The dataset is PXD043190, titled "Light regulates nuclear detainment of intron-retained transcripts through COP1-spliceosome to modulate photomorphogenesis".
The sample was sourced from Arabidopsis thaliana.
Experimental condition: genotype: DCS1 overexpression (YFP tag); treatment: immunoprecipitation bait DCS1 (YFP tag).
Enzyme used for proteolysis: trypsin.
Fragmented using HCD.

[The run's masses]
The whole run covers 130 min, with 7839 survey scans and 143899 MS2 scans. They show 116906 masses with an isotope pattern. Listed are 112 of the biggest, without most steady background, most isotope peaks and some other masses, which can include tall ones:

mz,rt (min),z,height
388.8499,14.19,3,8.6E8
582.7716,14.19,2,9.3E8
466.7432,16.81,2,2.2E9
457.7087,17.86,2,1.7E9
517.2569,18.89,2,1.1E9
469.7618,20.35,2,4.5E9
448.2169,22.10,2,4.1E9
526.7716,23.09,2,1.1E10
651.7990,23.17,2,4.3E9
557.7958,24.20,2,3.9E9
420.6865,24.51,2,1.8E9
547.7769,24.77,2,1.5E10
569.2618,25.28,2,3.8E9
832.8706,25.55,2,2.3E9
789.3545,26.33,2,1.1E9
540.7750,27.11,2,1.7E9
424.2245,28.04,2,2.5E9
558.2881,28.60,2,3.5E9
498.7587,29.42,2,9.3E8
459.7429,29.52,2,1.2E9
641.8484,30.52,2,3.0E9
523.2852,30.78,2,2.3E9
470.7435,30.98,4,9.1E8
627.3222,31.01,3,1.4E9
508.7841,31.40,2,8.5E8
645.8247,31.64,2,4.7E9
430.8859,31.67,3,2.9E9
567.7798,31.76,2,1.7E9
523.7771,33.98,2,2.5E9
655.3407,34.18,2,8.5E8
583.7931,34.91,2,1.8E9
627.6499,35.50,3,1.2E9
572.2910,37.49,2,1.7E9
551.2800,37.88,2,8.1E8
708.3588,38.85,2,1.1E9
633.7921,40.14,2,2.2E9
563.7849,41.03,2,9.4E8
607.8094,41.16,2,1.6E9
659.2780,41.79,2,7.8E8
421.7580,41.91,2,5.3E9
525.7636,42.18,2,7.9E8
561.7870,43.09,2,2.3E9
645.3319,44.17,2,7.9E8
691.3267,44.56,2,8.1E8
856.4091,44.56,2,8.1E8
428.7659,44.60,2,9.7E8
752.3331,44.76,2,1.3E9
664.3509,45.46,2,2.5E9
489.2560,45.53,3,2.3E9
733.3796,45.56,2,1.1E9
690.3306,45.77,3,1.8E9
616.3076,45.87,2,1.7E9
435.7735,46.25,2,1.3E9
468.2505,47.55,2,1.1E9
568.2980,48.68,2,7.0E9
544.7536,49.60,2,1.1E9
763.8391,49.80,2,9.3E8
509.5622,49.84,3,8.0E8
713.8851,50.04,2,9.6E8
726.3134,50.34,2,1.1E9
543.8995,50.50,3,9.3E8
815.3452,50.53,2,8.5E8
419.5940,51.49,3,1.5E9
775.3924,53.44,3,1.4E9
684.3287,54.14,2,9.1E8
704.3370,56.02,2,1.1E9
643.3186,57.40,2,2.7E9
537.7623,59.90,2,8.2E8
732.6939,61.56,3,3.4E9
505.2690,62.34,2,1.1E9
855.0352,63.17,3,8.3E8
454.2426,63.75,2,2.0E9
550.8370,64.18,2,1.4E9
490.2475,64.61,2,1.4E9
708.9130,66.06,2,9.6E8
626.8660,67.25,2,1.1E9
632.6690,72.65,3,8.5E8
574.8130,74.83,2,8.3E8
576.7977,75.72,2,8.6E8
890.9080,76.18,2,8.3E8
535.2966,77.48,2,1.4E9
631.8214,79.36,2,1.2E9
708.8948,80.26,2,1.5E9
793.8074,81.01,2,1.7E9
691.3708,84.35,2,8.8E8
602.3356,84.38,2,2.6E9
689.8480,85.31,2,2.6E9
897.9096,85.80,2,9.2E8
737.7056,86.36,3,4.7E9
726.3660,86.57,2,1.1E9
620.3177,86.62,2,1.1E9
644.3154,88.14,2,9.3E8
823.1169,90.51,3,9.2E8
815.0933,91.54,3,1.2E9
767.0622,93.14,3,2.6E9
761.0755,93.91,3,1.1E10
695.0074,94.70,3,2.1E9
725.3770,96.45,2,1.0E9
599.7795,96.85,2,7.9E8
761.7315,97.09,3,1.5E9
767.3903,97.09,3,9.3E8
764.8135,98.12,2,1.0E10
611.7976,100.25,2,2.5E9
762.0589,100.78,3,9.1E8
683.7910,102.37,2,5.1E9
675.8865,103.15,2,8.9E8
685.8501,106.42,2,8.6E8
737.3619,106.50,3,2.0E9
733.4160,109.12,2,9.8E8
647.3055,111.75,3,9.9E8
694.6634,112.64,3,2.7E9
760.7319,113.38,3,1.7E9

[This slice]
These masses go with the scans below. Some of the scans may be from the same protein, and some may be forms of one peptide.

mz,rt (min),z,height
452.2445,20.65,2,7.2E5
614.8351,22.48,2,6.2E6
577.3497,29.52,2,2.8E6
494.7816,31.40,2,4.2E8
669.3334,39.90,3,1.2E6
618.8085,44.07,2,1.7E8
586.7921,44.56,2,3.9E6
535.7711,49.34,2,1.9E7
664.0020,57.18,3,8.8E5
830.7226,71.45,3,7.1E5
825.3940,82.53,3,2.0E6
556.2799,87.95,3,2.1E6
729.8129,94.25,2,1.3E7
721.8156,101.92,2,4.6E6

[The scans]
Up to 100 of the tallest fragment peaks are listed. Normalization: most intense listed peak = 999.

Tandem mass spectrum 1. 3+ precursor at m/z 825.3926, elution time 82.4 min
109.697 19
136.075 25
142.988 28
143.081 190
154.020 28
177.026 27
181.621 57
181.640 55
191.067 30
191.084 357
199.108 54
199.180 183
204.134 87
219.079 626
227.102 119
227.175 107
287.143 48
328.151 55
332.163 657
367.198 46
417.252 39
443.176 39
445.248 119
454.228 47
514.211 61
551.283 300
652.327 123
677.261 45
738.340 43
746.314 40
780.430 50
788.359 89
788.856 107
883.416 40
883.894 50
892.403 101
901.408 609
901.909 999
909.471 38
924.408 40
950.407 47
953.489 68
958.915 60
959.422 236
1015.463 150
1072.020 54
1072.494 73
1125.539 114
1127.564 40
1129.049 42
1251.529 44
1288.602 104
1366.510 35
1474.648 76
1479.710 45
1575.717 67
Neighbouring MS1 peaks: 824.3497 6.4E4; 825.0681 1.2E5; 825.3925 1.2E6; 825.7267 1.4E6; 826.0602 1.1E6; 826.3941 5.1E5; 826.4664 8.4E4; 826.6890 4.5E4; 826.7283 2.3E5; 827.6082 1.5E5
Peak annotations: 204.134 y2 +GK, 367.198 y3 +Y, 454.228 y4 +S, 551.283 y5 +P, 652.327 y6 +T, 780.430 y7 +K, 909.471 y8 +E, 1125.539 y10 +SE, 1288.602 y11 +Y, 1474.648 y13 +GE, 1575.717 y14 +T, 788.359 y14^2, 901.408 y16^2 +PE, 958.915 y17^2 +D, 1015.463 y18^2 +L, 219.079 b2 +SM, 332.163 b3 +L, 445.248 b4 +I, 892.403 y16-18^2, 950.407 y17-17^2, 191.084 a2, 417.252 a4, 199.108 int(TP), 199.180 int(LI-28), 227.102 int(PE), 227.175 int(LI), 328.151 int(PET), 443.176 int(DPET), 514.211 int(PETGE), 136.075 immonium Y, 788.856 y14^2 iso1, 901.909 y16^2 iso1
Assignment: SMLILDPETGEYSEEKTPSYGK 0.99

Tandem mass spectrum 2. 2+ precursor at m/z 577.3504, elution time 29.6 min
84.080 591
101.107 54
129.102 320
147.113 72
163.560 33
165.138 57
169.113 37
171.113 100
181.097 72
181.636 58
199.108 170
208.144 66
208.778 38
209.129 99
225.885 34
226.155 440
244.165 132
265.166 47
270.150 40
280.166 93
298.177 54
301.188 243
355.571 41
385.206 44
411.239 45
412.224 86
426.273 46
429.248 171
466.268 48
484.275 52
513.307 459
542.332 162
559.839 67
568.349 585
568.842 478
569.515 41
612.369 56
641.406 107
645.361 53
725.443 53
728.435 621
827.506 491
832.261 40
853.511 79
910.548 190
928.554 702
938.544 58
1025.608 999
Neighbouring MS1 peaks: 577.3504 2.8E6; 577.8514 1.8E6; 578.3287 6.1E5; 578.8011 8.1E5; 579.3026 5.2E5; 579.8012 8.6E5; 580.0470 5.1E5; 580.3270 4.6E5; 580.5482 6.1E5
Peak annotations: 147.113 y1 +K, 244.165 y2 +P, 301.188 y3 +G, 429.248 y4 +Q, 542.332 y5 +I, 641.406 y6 +V, 728.435 y7 +S, 827.506 y8 +V, 928.554 y9 +T, 1025.608 y10 +P, 226.155 b2 +KP, 426.273 b4 +TV, 513.307 b5 +S, 612.369 b6 +V, 725.443 b7 +I, 853.511 b8 +Q, 910.548 b9 +G, 129.102 y1-18, 411.239 y4-18, 412.224 y4-17, 208.144 b2-18, 209.129 b2-17, 298.177 b6-17^2, 101.107 a1, 568.349 parent-18^2, 568.842 parent-17^2, 171.113 int(PT-28), 181.097 int(PT-18), 199.108 int(PT), 84.080 immonium K-17
Assignment: KPTVSVIQGPK 0.99

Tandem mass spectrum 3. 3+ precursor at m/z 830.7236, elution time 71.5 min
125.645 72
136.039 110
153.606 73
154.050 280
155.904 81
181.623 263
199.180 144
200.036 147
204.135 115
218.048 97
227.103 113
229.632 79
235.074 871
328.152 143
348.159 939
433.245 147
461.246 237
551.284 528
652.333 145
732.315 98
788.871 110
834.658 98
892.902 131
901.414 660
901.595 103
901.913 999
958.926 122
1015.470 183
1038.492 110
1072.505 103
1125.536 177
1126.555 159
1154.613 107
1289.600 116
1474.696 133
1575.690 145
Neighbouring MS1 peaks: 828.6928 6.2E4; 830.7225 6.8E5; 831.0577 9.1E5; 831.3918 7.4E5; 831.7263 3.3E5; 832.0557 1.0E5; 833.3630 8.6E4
Relative to scan 1, the neutral mass is about 15.99 Da heavier. Recurring here: scan 1's y2, y5, y6, y10, y16^2, y17^2 and y18^2. Shifted by that mass: scan 1's b2 to 235.074, b3 to 348.159, b4 to 461.246.
Peak annotations: 204.135 y2 +GK, 551.284 y5 +PSY, 652.333 y6 +T, 1125.536 y10, 1474.696 y13 +GEY, 901.414 y16^2 +PET, 958.926 y17^2 +D, 1015.470 y18^2 +L, 235.074 b2 +SM[Oxidation], 348.159 b3 +L, 461.246 b4 +I, 892.902 y16-17^2, 433.245 a4, 227.103 int(PE), 328.152 int(PET), 901.913 y16^2 iso1
Assignment: SM[Oxidation]LILDPETGEYSEEKTPSYGK 0.99

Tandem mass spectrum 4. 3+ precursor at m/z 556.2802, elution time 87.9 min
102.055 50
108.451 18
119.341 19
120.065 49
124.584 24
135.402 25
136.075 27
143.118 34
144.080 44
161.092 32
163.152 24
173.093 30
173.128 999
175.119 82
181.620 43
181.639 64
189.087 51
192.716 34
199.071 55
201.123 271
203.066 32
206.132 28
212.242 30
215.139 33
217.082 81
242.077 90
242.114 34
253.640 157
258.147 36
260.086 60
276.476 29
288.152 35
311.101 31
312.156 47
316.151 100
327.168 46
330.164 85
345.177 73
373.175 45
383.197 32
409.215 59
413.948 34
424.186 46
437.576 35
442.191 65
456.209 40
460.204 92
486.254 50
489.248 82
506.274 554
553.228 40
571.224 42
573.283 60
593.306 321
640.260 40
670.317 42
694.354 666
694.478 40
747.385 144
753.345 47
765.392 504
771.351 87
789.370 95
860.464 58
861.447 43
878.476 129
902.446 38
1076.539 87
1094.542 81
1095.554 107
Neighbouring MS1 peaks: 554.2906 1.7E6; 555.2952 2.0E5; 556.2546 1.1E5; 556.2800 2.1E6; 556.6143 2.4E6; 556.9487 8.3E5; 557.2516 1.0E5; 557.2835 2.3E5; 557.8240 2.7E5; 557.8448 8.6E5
Peak annotations: 175.119 y1 +R, 409.215 y3 +SF, 506.274 y4 +P, 253.640 y4^2, 593.306 y5 +S, 694.354 y6 +T, 765.392 y7 +A, 383.197 y7^2, 878.476 y8 +I, 1094.542 y10 +SE, 201.123 b2 +SL, 316.151 b3 +D, 460.204 b5 +SG, 573.283 b6 +I, 789.370 b8 +SE, 902.446 b9 +I, 489.248 y4-17, 747.385 y7-18, 860.464 y8-18, 861.447 y8-17, 1076.539 y10-18, 442.191 b5-18, 771.351 b8-18, 173.128 a2, 288.152 a3, 161.092 int(TS-28), 173.093 int(AT), 189.087 int(TS), 199.071 int(SE-18), 203.066 int(DS), 217.082 int(SE), 242.077 int(DSG-18), 258.147 int(SGI), 260.086 int(DSG), 312.156 int(ISE-18), 330.164 int(ISE), 345.177 int(SGIS), 373.175 int(LDSG), 102.055 immonium E, 1095.554 y10 iso1
Assignment: SLDSGISEIATSPSFR 0.99

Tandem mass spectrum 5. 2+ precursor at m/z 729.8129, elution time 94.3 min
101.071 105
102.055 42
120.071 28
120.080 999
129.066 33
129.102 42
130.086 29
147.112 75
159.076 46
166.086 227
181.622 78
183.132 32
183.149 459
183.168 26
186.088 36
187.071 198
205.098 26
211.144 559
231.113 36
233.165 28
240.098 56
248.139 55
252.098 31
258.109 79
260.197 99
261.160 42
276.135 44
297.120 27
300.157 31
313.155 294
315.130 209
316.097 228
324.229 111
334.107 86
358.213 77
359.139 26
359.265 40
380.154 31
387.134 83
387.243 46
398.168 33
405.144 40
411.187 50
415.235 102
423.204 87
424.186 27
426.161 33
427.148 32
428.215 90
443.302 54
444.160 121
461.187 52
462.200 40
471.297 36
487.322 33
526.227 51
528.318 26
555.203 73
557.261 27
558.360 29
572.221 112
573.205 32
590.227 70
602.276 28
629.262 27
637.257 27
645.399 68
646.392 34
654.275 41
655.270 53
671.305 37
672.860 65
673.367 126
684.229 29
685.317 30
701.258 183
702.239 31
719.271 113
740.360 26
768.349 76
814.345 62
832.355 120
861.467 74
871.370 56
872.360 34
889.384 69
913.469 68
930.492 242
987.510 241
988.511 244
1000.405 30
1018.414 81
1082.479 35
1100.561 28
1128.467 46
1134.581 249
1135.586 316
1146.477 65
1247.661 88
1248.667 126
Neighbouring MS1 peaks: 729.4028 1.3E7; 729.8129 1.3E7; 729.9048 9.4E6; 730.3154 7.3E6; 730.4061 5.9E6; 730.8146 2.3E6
Peak annotations: 166.086 y1 +F, 313.155 y2 +F, 740.360 y6, 187.071 b2 +EG, 334.107 b3 +M[Oxidation], 405.144 b4 +A, 590.227 b6 +GQ, 719.271 b7 +E, 832.355 b8 +L, 889.384 b9 +G, 1018.414 b10 +E, 1146.477 b11 +Q, 423.204 y3-18, 424.186 y3-17, 316.097 b3-18, 387.134 b4-18, 398.168 b5-64, 444.160 b5-18, 526.227 b6-64, 572.221 b6-18, 573.205 b6-17, 655.270 b7-64, 701.258 b7-18, 702.239 b7-17, 768.349 b8-64, 814.345 b8-18, 871.370 b9-18, 872.360 b9-17, 1000.405 b10-18, 1082.479 b11-64, 1128.467 b11-18, 102.055 a1, 159.076 a2, 297.120 int(GQE-18), 300.157 int(ELG), 315.130 int(GQE), 428.215 int(GQEL), 462.200 int(GEQF), 101.071 immonium Q, 120.080 immonium F
Assignment: EGM[Oxidation]AGQELGEQFF 0.99

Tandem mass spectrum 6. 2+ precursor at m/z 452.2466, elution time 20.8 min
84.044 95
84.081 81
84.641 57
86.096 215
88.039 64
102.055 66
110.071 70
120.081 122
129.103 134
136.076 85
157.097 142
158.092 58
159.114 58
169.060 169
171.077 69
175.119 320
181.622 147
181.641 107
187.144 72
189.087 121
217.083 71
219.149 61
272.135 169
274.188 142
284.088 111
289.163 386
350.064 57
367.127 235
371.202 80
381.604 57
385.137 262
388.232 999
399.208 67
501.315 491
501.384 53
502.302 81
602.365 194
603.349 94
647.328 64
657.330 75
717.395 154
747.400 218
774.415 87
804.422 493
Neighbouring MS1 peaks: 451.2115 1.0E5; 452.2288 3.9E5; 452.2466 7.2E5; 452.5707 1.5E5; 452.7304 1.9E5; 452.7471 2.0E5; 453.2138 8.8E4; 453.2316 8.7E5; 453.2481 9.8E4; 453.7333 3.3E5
Peak annotations: 175.119 y1 +R, 274.188 y2 +V, 502.302 y4 +VE, 603.349 y5 +T, 747.400 y7 +GS, 804.422 y8 +G, 157.097 b2 +VG, 158.092 y1-17, 129.103 a2, 84.044 immonium E-18, 102.055 immonium E
Assignment: VGGSTVEVR 0.99

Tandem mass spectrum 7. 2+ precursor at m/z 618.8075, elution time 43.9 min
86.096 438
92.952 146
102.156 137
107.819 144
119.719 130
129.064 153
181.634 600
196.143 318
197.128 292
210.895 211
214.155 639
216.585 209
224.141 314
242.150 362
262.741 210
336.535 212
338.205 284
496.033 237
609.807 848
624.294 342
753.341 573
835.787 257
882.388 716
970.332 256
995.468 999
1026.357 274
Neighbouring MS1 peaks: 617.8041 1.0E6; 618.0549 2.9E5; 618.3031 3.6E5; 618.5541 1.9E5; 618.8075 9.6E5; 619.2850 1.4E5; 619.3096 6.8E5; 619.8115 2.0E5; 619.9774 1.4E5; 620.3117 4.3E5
Peak annotations: 624.294 y5, 753.341 y6 +E, 882.388 y7 +E, 995.468 y8 +I, 242.150 b2 +QI, 224.141 b2-18, 338.205 b3-17, 214.155 a2, 609.807 parent-18^2, 86.096 immonium L/I
Assignment: QIIEEADQYK 0.90

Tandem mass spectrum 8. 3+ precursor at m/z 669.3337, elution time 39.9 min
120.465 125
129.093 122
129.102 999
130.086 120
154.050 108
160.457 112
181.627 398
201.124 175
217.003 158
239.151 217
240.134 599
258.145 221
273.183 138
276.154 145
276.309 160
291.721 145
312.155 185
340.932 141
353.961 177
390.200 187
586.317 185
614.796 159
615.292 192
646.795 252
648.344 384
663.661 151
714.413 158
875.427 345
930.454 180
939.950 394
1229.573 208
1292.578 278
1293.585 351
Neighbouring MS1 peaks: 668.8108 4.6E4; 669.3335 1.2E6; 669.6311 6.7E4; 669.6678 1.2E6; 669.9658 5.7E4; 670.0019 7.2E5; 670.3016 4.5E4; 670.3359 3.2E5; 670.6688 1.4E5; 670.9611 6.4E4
Peak annotations: 276.154 y2 +EK, 390.200 y3 +N, 1292.578 y10, 646.795 y10^2, 258.145 b2 +KE, 586.317 b5 +TVQ, 714.413 b6 +K, 930.454 b15^2, 129.102 y1-18, 130.086 y1-17, 614.796 y10-64^2, 240.134 b2-18, 663.661 parent-17^3, 615.292 y10-64^2 iso1, 1293.585 y10 iso1
Assignment: KETVQKPWEEM[Oxidation]TLNEK 0.90

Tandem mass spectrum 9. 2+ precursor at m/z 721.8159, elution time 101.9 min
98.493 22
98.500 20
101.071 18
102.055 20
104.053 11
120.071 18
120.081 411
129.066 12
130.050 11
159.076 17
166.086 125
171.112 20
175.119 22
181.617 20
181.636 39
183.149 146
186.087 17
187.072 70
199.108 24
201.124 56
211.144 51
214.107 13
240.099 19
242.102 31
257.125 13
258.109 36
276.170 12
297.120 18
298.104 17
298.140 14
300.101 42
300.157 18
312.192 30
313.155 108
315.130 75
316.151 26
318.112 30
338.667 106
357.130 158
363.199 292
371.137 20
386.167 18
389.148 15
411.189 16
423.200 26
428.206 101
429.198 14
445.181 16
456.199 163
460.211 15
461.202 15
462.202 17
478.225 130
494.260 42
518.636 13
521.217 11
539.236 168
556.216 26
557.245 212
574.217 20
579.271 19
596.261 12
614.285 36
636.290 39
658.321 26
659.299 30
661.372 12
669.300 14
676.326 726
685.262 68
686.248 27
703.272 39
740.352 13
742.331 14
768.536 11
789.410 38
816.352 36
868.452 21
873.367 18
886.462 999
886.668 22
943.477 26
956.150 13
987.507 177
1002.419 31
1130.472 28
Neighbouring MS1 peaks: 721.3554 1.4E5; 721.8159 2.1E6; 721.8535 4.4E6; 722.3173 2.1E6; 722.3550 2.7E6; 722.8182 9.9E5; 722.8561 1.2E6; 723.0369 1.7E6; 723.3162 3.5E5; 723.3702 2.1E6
Relative to scan 5, this peptide measures about 15.99 Da lighter. Recurring here: that scan's b2, y1 and y2. Moved by the same mass: that scan's b3 to 318.112, b4 to 389.148, b7 to 703.272, b8 to 816.352, b10 to 1002.419.
Peak annotations: 166.086 y1 +F, 313.155 y2 +F, 187.072 b2 +EG, 318.112 b3 +M, 389.148 b4 +A, 703.272 b7 +GQE, 816.352 b8 +L, 1002.419 b10 +GE, 1130.472 b11 +Q, 423.200 y3-18, 300.101 b3-18, 371.137 b4-18, 556.216 b6-18, 685.262 b7-18, 686.248 b7-17, 102.055 a1, 159.076 a2, 257.125 int(AGQ), 297.120 int(GQE-18), 300.157 int(ELG), 315.130 int(GQE), 386.167 int(AGQE), 429.198 int(ELGE), 101.071 immonium Q, 104.053 immonium M, 120.081 immonium F
Assignment: EGMAGQELGEQFF 0.99

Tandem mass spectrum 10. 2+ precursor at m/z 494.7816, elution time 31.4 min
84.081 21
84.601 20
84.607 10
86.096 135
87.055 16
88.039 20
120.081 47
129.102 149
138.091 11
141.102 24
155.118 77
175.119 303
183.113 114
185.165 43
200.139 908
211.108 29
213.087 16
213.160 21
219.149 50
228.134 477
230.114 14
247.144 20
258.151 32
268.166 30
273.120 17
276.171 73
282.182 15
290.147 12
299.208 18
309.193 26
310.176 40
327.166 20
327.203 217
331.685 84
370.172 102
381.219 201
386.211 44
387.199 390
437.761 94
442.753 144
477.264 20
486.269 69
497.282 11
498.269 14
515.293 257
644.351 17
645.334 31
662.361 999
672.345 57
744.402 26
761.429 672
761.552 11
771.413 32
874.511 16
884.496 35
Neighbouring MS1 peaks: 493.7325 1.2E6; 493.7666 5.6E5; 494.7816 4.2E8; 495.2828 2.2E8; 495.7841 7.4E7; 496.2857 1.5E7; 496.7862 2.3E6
Peak annotations: 175.119 y1 +R, 290.147 y2 +D, 387.199 y3 +P, 515.293 y4 +K, 258.151 y4^2, 662.361 y5 +F, 331.685 y5^2, 761.429 y6 +V, 381.219 y6^2, 874.511 y7 +L, 437.761 y7^2, 228.134 b2 +NL, 327.203 b3 +V, 273.120 y2-17, 370.172 y3-17, 497.282 y4-18, 498.269 y4-17, 644.351 y5-18, 645.334 y5-17, 744.402 y6-17, 211.108 b2-17, 309.193 b3-18, 310.176 b3-17, 87.055 a1, 200.139 a2, 299.208 a3, 486.269 parent-17^2, 185.165 int(LV-28), 213.087 int(PD), 213.160 int(LV), 219.149 int(VF-28), 247.144 int(VF), 276.171 int(FK), 84.081 immonium K-17, 86.096 immonium L/I, 88.039 immonium D, 120.081 immonium F
Assignment: NLVFKPDR 0.99

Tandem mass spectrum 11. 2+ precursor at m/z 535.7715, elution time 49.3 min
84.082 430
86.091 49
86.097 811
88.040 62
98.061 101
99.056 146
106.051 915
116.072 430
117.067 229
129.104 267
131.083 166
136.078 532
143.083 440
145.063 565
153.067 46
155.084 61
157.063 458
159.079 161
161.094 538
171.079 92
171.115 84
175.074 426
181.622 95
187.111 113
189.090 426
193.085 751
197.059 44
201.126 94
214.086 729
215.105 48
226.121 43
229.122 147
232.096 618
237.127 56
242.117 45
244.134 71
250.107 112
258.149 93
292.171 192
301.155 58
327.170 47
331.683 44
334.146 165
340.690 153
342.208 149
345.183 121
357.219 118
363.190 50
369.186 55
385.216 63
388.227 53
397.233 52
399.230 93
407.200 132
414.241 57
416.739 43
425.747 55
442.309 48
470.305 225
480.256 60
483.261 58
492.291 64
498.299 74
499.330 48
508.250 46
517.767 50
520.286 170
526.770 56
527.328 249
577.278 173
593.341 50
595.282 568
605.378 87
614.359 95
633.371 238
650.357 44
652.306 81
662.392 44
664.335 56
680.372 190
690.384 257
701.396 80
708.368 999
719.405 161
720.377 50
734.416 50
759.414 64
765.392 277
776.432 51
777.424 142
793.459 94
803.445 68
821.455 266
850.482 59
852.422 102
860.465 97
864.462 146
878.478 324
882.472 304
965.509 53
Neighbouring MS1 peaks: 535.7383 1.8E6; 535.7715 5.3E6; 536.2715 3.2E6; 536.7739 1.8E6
Peak annotations: 106.051 y1 +S, 193.085 y2 +S, 250.107 y3 +G, 363.190 y4 +L, 719.405 y7 +KDI, 882.472 y8 +Y, 189.090 b2 +ST, 480.256 b4 +YK, 595.282 b5 +D, 708.368 b6 +I, 821.455 b7 +L, 878.478 b8 +G, 965.509 b9 +S, 483.261 b9^2, 88.040 y1-18, 175.074 y2-18, 232.096 y3-18, 345.183 y4-18, 701.396 y7-18, 864.462 y8-18, 171.079 b2-18, 334.146 b3-18, 803.445 b7-18, 860.465 b8-18, 161.094 a2, 680.372 a6, 793.459 a7, 850.482 a8, 526.770 parent-18^2, 117.067 int(GS-28), 145.063 int(GS), 171.115 int(LG), 201.126 int(DI-28), 229.122 int(DI), 244.134 int(KD), 258.149 int(LGS), 292.171 int(YK), 342.208 int(DIL), 357.219 int(KDI), 399.230 int(DILG), 407.200 int(YKD), 470.305 int(KDIL), 508.250 int(TYKD), 520.286 int(YKDI), 84.082 immonium K-17, 86.097 immonium L/I, 136.078 immonium Y
Assignment: STYKDILGSS 0.99

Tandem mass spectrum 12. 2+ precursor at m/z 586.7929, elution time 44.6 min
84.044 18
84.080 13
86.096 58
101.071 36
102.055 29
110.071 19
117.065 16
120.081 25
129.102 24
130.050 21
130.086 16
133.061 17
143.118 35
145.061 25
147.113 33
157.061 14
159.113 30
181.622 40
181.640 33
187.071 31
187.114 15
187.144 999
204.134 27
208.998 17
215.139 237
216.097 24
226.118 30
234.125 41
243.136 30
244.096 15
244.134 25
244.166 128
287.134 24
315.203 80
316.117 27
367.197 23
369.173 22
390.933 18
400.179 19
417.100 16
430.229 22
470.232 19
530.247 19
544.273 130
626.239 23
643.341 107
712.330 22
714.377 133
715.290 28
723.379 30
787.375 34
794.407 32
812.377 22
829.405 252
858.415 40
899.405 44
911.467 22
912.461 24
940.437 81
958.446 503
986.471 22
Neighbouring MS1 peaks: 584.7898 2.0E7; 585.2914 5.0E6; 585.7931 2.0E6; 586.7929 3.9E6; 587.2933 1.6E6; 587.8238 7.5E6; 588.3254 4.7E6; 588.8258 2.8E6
Peak annotations: 147.113 y1 +K, 244.166 y2 +P, 315.203 y3 +A, 430.229 y4 +D, 544.273 y5 +N, 643.341 y6 +V, 714.377 y7 +A, 829.405 y8 +D, 958.446 y9 +E, 215.139 b2 +TL, 530.247 b5 +EDA, 129.102 y1-18, 130.086 y1-17, 812.377 y8-17, 940.437 y9-18, 187.144 a2, 187.071 int(DA), 243.136 int(LE), 316.117 int(EDA), 400.179 int(DAVN), 84.044 immonium E-18, 84.080 immonium K-17, 86.096 immonium L/I, 102.055 immonium E
Assignment: TLEDAVNDAPK 0.99

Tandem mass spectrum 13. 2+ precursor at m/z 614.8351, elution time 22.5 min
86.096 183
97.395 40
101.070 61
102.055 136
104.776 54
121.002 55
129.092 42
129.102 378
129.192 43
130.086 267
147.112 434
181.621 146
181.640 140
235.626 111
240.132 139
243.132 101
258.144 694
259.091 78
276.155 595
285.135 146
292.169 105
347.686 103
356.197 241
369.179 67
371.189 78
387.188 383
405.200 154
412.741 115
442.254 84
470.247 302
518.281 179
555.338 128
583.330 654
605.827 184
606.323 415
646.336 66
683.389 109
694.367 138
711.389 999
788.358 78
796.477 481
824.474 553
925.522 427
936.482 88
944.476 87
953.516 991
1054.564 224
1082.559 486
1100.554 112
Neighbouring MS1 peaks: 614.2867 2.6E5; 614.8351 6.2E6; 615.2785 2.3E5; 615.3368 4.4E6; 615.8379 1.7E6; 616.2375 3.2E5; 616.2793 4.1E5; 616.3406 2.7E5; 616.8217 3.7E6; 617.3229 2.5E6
Peak annotations: 147.112 y1 +K, 276.155 y2 +E, 405.200 y3 +E, 518.281 y4 +L, 646.336 y5 +Q, 470.247 b4, 583.330 b5 +I, 292.169 b5^2, 711.389 b6 +Q, 356.197 b6^2, 824.474 b7 +L, 412.741 b7^2, 953.516 b8 +E, 1082.559 b9 +E, 129.102 y1-18, 130.086 y1-17, 258.144 y2-18, 387.188 y3-18, 694.367 b6-17, 347.686 b6-17^2, 936.482 b8-17, 442.254 a4, 555.338 a5, 796.477 a7, 925.522 a8, 1054.564 a9, 605.827 parent-18^2, 606.323 parent-17^2, 243.132 int(LE), 259.091 int(EE), 86.096 immonium L/I, 101.070 immonium Q, 102.055 immonium E
Assignment: RQNAIQLEEK 0.99

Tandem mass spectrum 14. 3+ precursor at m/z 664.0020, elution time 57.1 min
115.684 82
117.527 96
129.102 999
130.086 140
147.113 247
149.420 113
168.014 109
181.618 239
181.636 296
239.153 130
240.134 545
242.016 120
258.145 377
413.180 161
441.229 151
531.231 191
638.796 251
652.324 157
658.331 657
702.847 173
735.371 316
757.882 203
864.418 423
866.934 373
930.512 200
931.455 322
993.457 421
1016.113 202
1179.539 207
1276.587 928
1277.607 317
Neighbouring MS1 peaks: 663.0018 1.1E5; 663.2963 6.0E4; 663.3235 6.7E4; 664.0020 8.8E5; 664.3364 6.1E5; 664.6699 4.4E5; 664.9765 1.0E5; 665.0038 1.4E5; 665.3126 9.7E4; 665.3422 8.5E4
Relative to scan 8, the neutral mass is about 16.00 Da lighter. Recurring here: scan 8's b2. Shifted by that mass, divided by the ion's charge: that scan's y10 to 1276.587, y10^2 to 638.796.
Peak annotations: 147.113 y1 +K, 735.371 y6, 864.418 y7 +E, 993.457 y8 +E, 1179.539 y9 +W, 1276.587 y10 +P, 638.796 y10^2, 702.847 y11^2 +K, 866.934 y14^2 +TVQ, 931.455 y15^2 +E, 258.145 b2 +KE, 129.102 y1-18, 130.086 y1-17, 240.134 b2-18, 658.331 parent-17^3, 413.180 int(PWE)
Assignment: KETVQKPWEEMTLNEK 0.99

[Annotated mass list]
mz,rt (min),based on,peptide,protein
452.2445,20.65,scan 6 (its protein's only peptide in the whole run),VGGSTVEVR,LCD (rests on one peptide)
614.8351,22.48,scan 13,RQNAIQLEEK,CLC2
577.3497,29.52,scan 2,KPTVSVIQGPK,CLC2
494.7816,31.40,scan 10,NLVFKPDR,CURT1B
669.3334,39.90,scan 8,KETVQKPWEEM[Oxidation]TLNEK,Transmembrane protein (Q8LDU3)
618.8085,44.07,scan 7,QIIEEADQYK,CLC2
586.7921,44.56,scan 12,TLEDAVNDAPK,EIF4G
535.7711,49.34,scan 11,STYKDILGSS,CURT1B
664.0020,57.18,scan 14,KETVQKPWEEMTLNEK,Transmembrane protein (Q8LDU3)
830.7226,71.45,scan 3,SM[Oxidation]LILDPETGEYSEEKTPSYGK,DVR
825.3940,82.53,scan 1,SMLILDPETGEYSEEKTPSYGK,DVR
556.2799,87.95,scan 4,SLDSGISEIATSPSFR,DVR
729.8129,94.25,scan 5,EGM[Oxidation]AGQELGEQFF,DVR
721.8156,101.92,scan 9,EGMAGQELGEQFF,DVR

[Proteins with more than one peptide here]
- Scans 1, 3, 4, 5 and 9: 3 peptides of Divinyl chlorophyllide a 8-vinyl-reductase, chloroplastic (DVR, Q1H537). These scans cover residues 62-77, 371-392 and 405-417 of its 417 residues.
- Scans 2, 7 and 13: 3 peptides of Clathrin light chain 2 (CLC2, O04209). These scans cover residues 96-105, 115-124 and 193-203 of its 258 residues.
- Scans 10 and 11: 2 peptides of Protein CURVATURE THYLAKOID 1B, chloroplastic (CURT1B, Q8LCA1). These scans cover residues 149-156 and 165-174 of its 174 residues.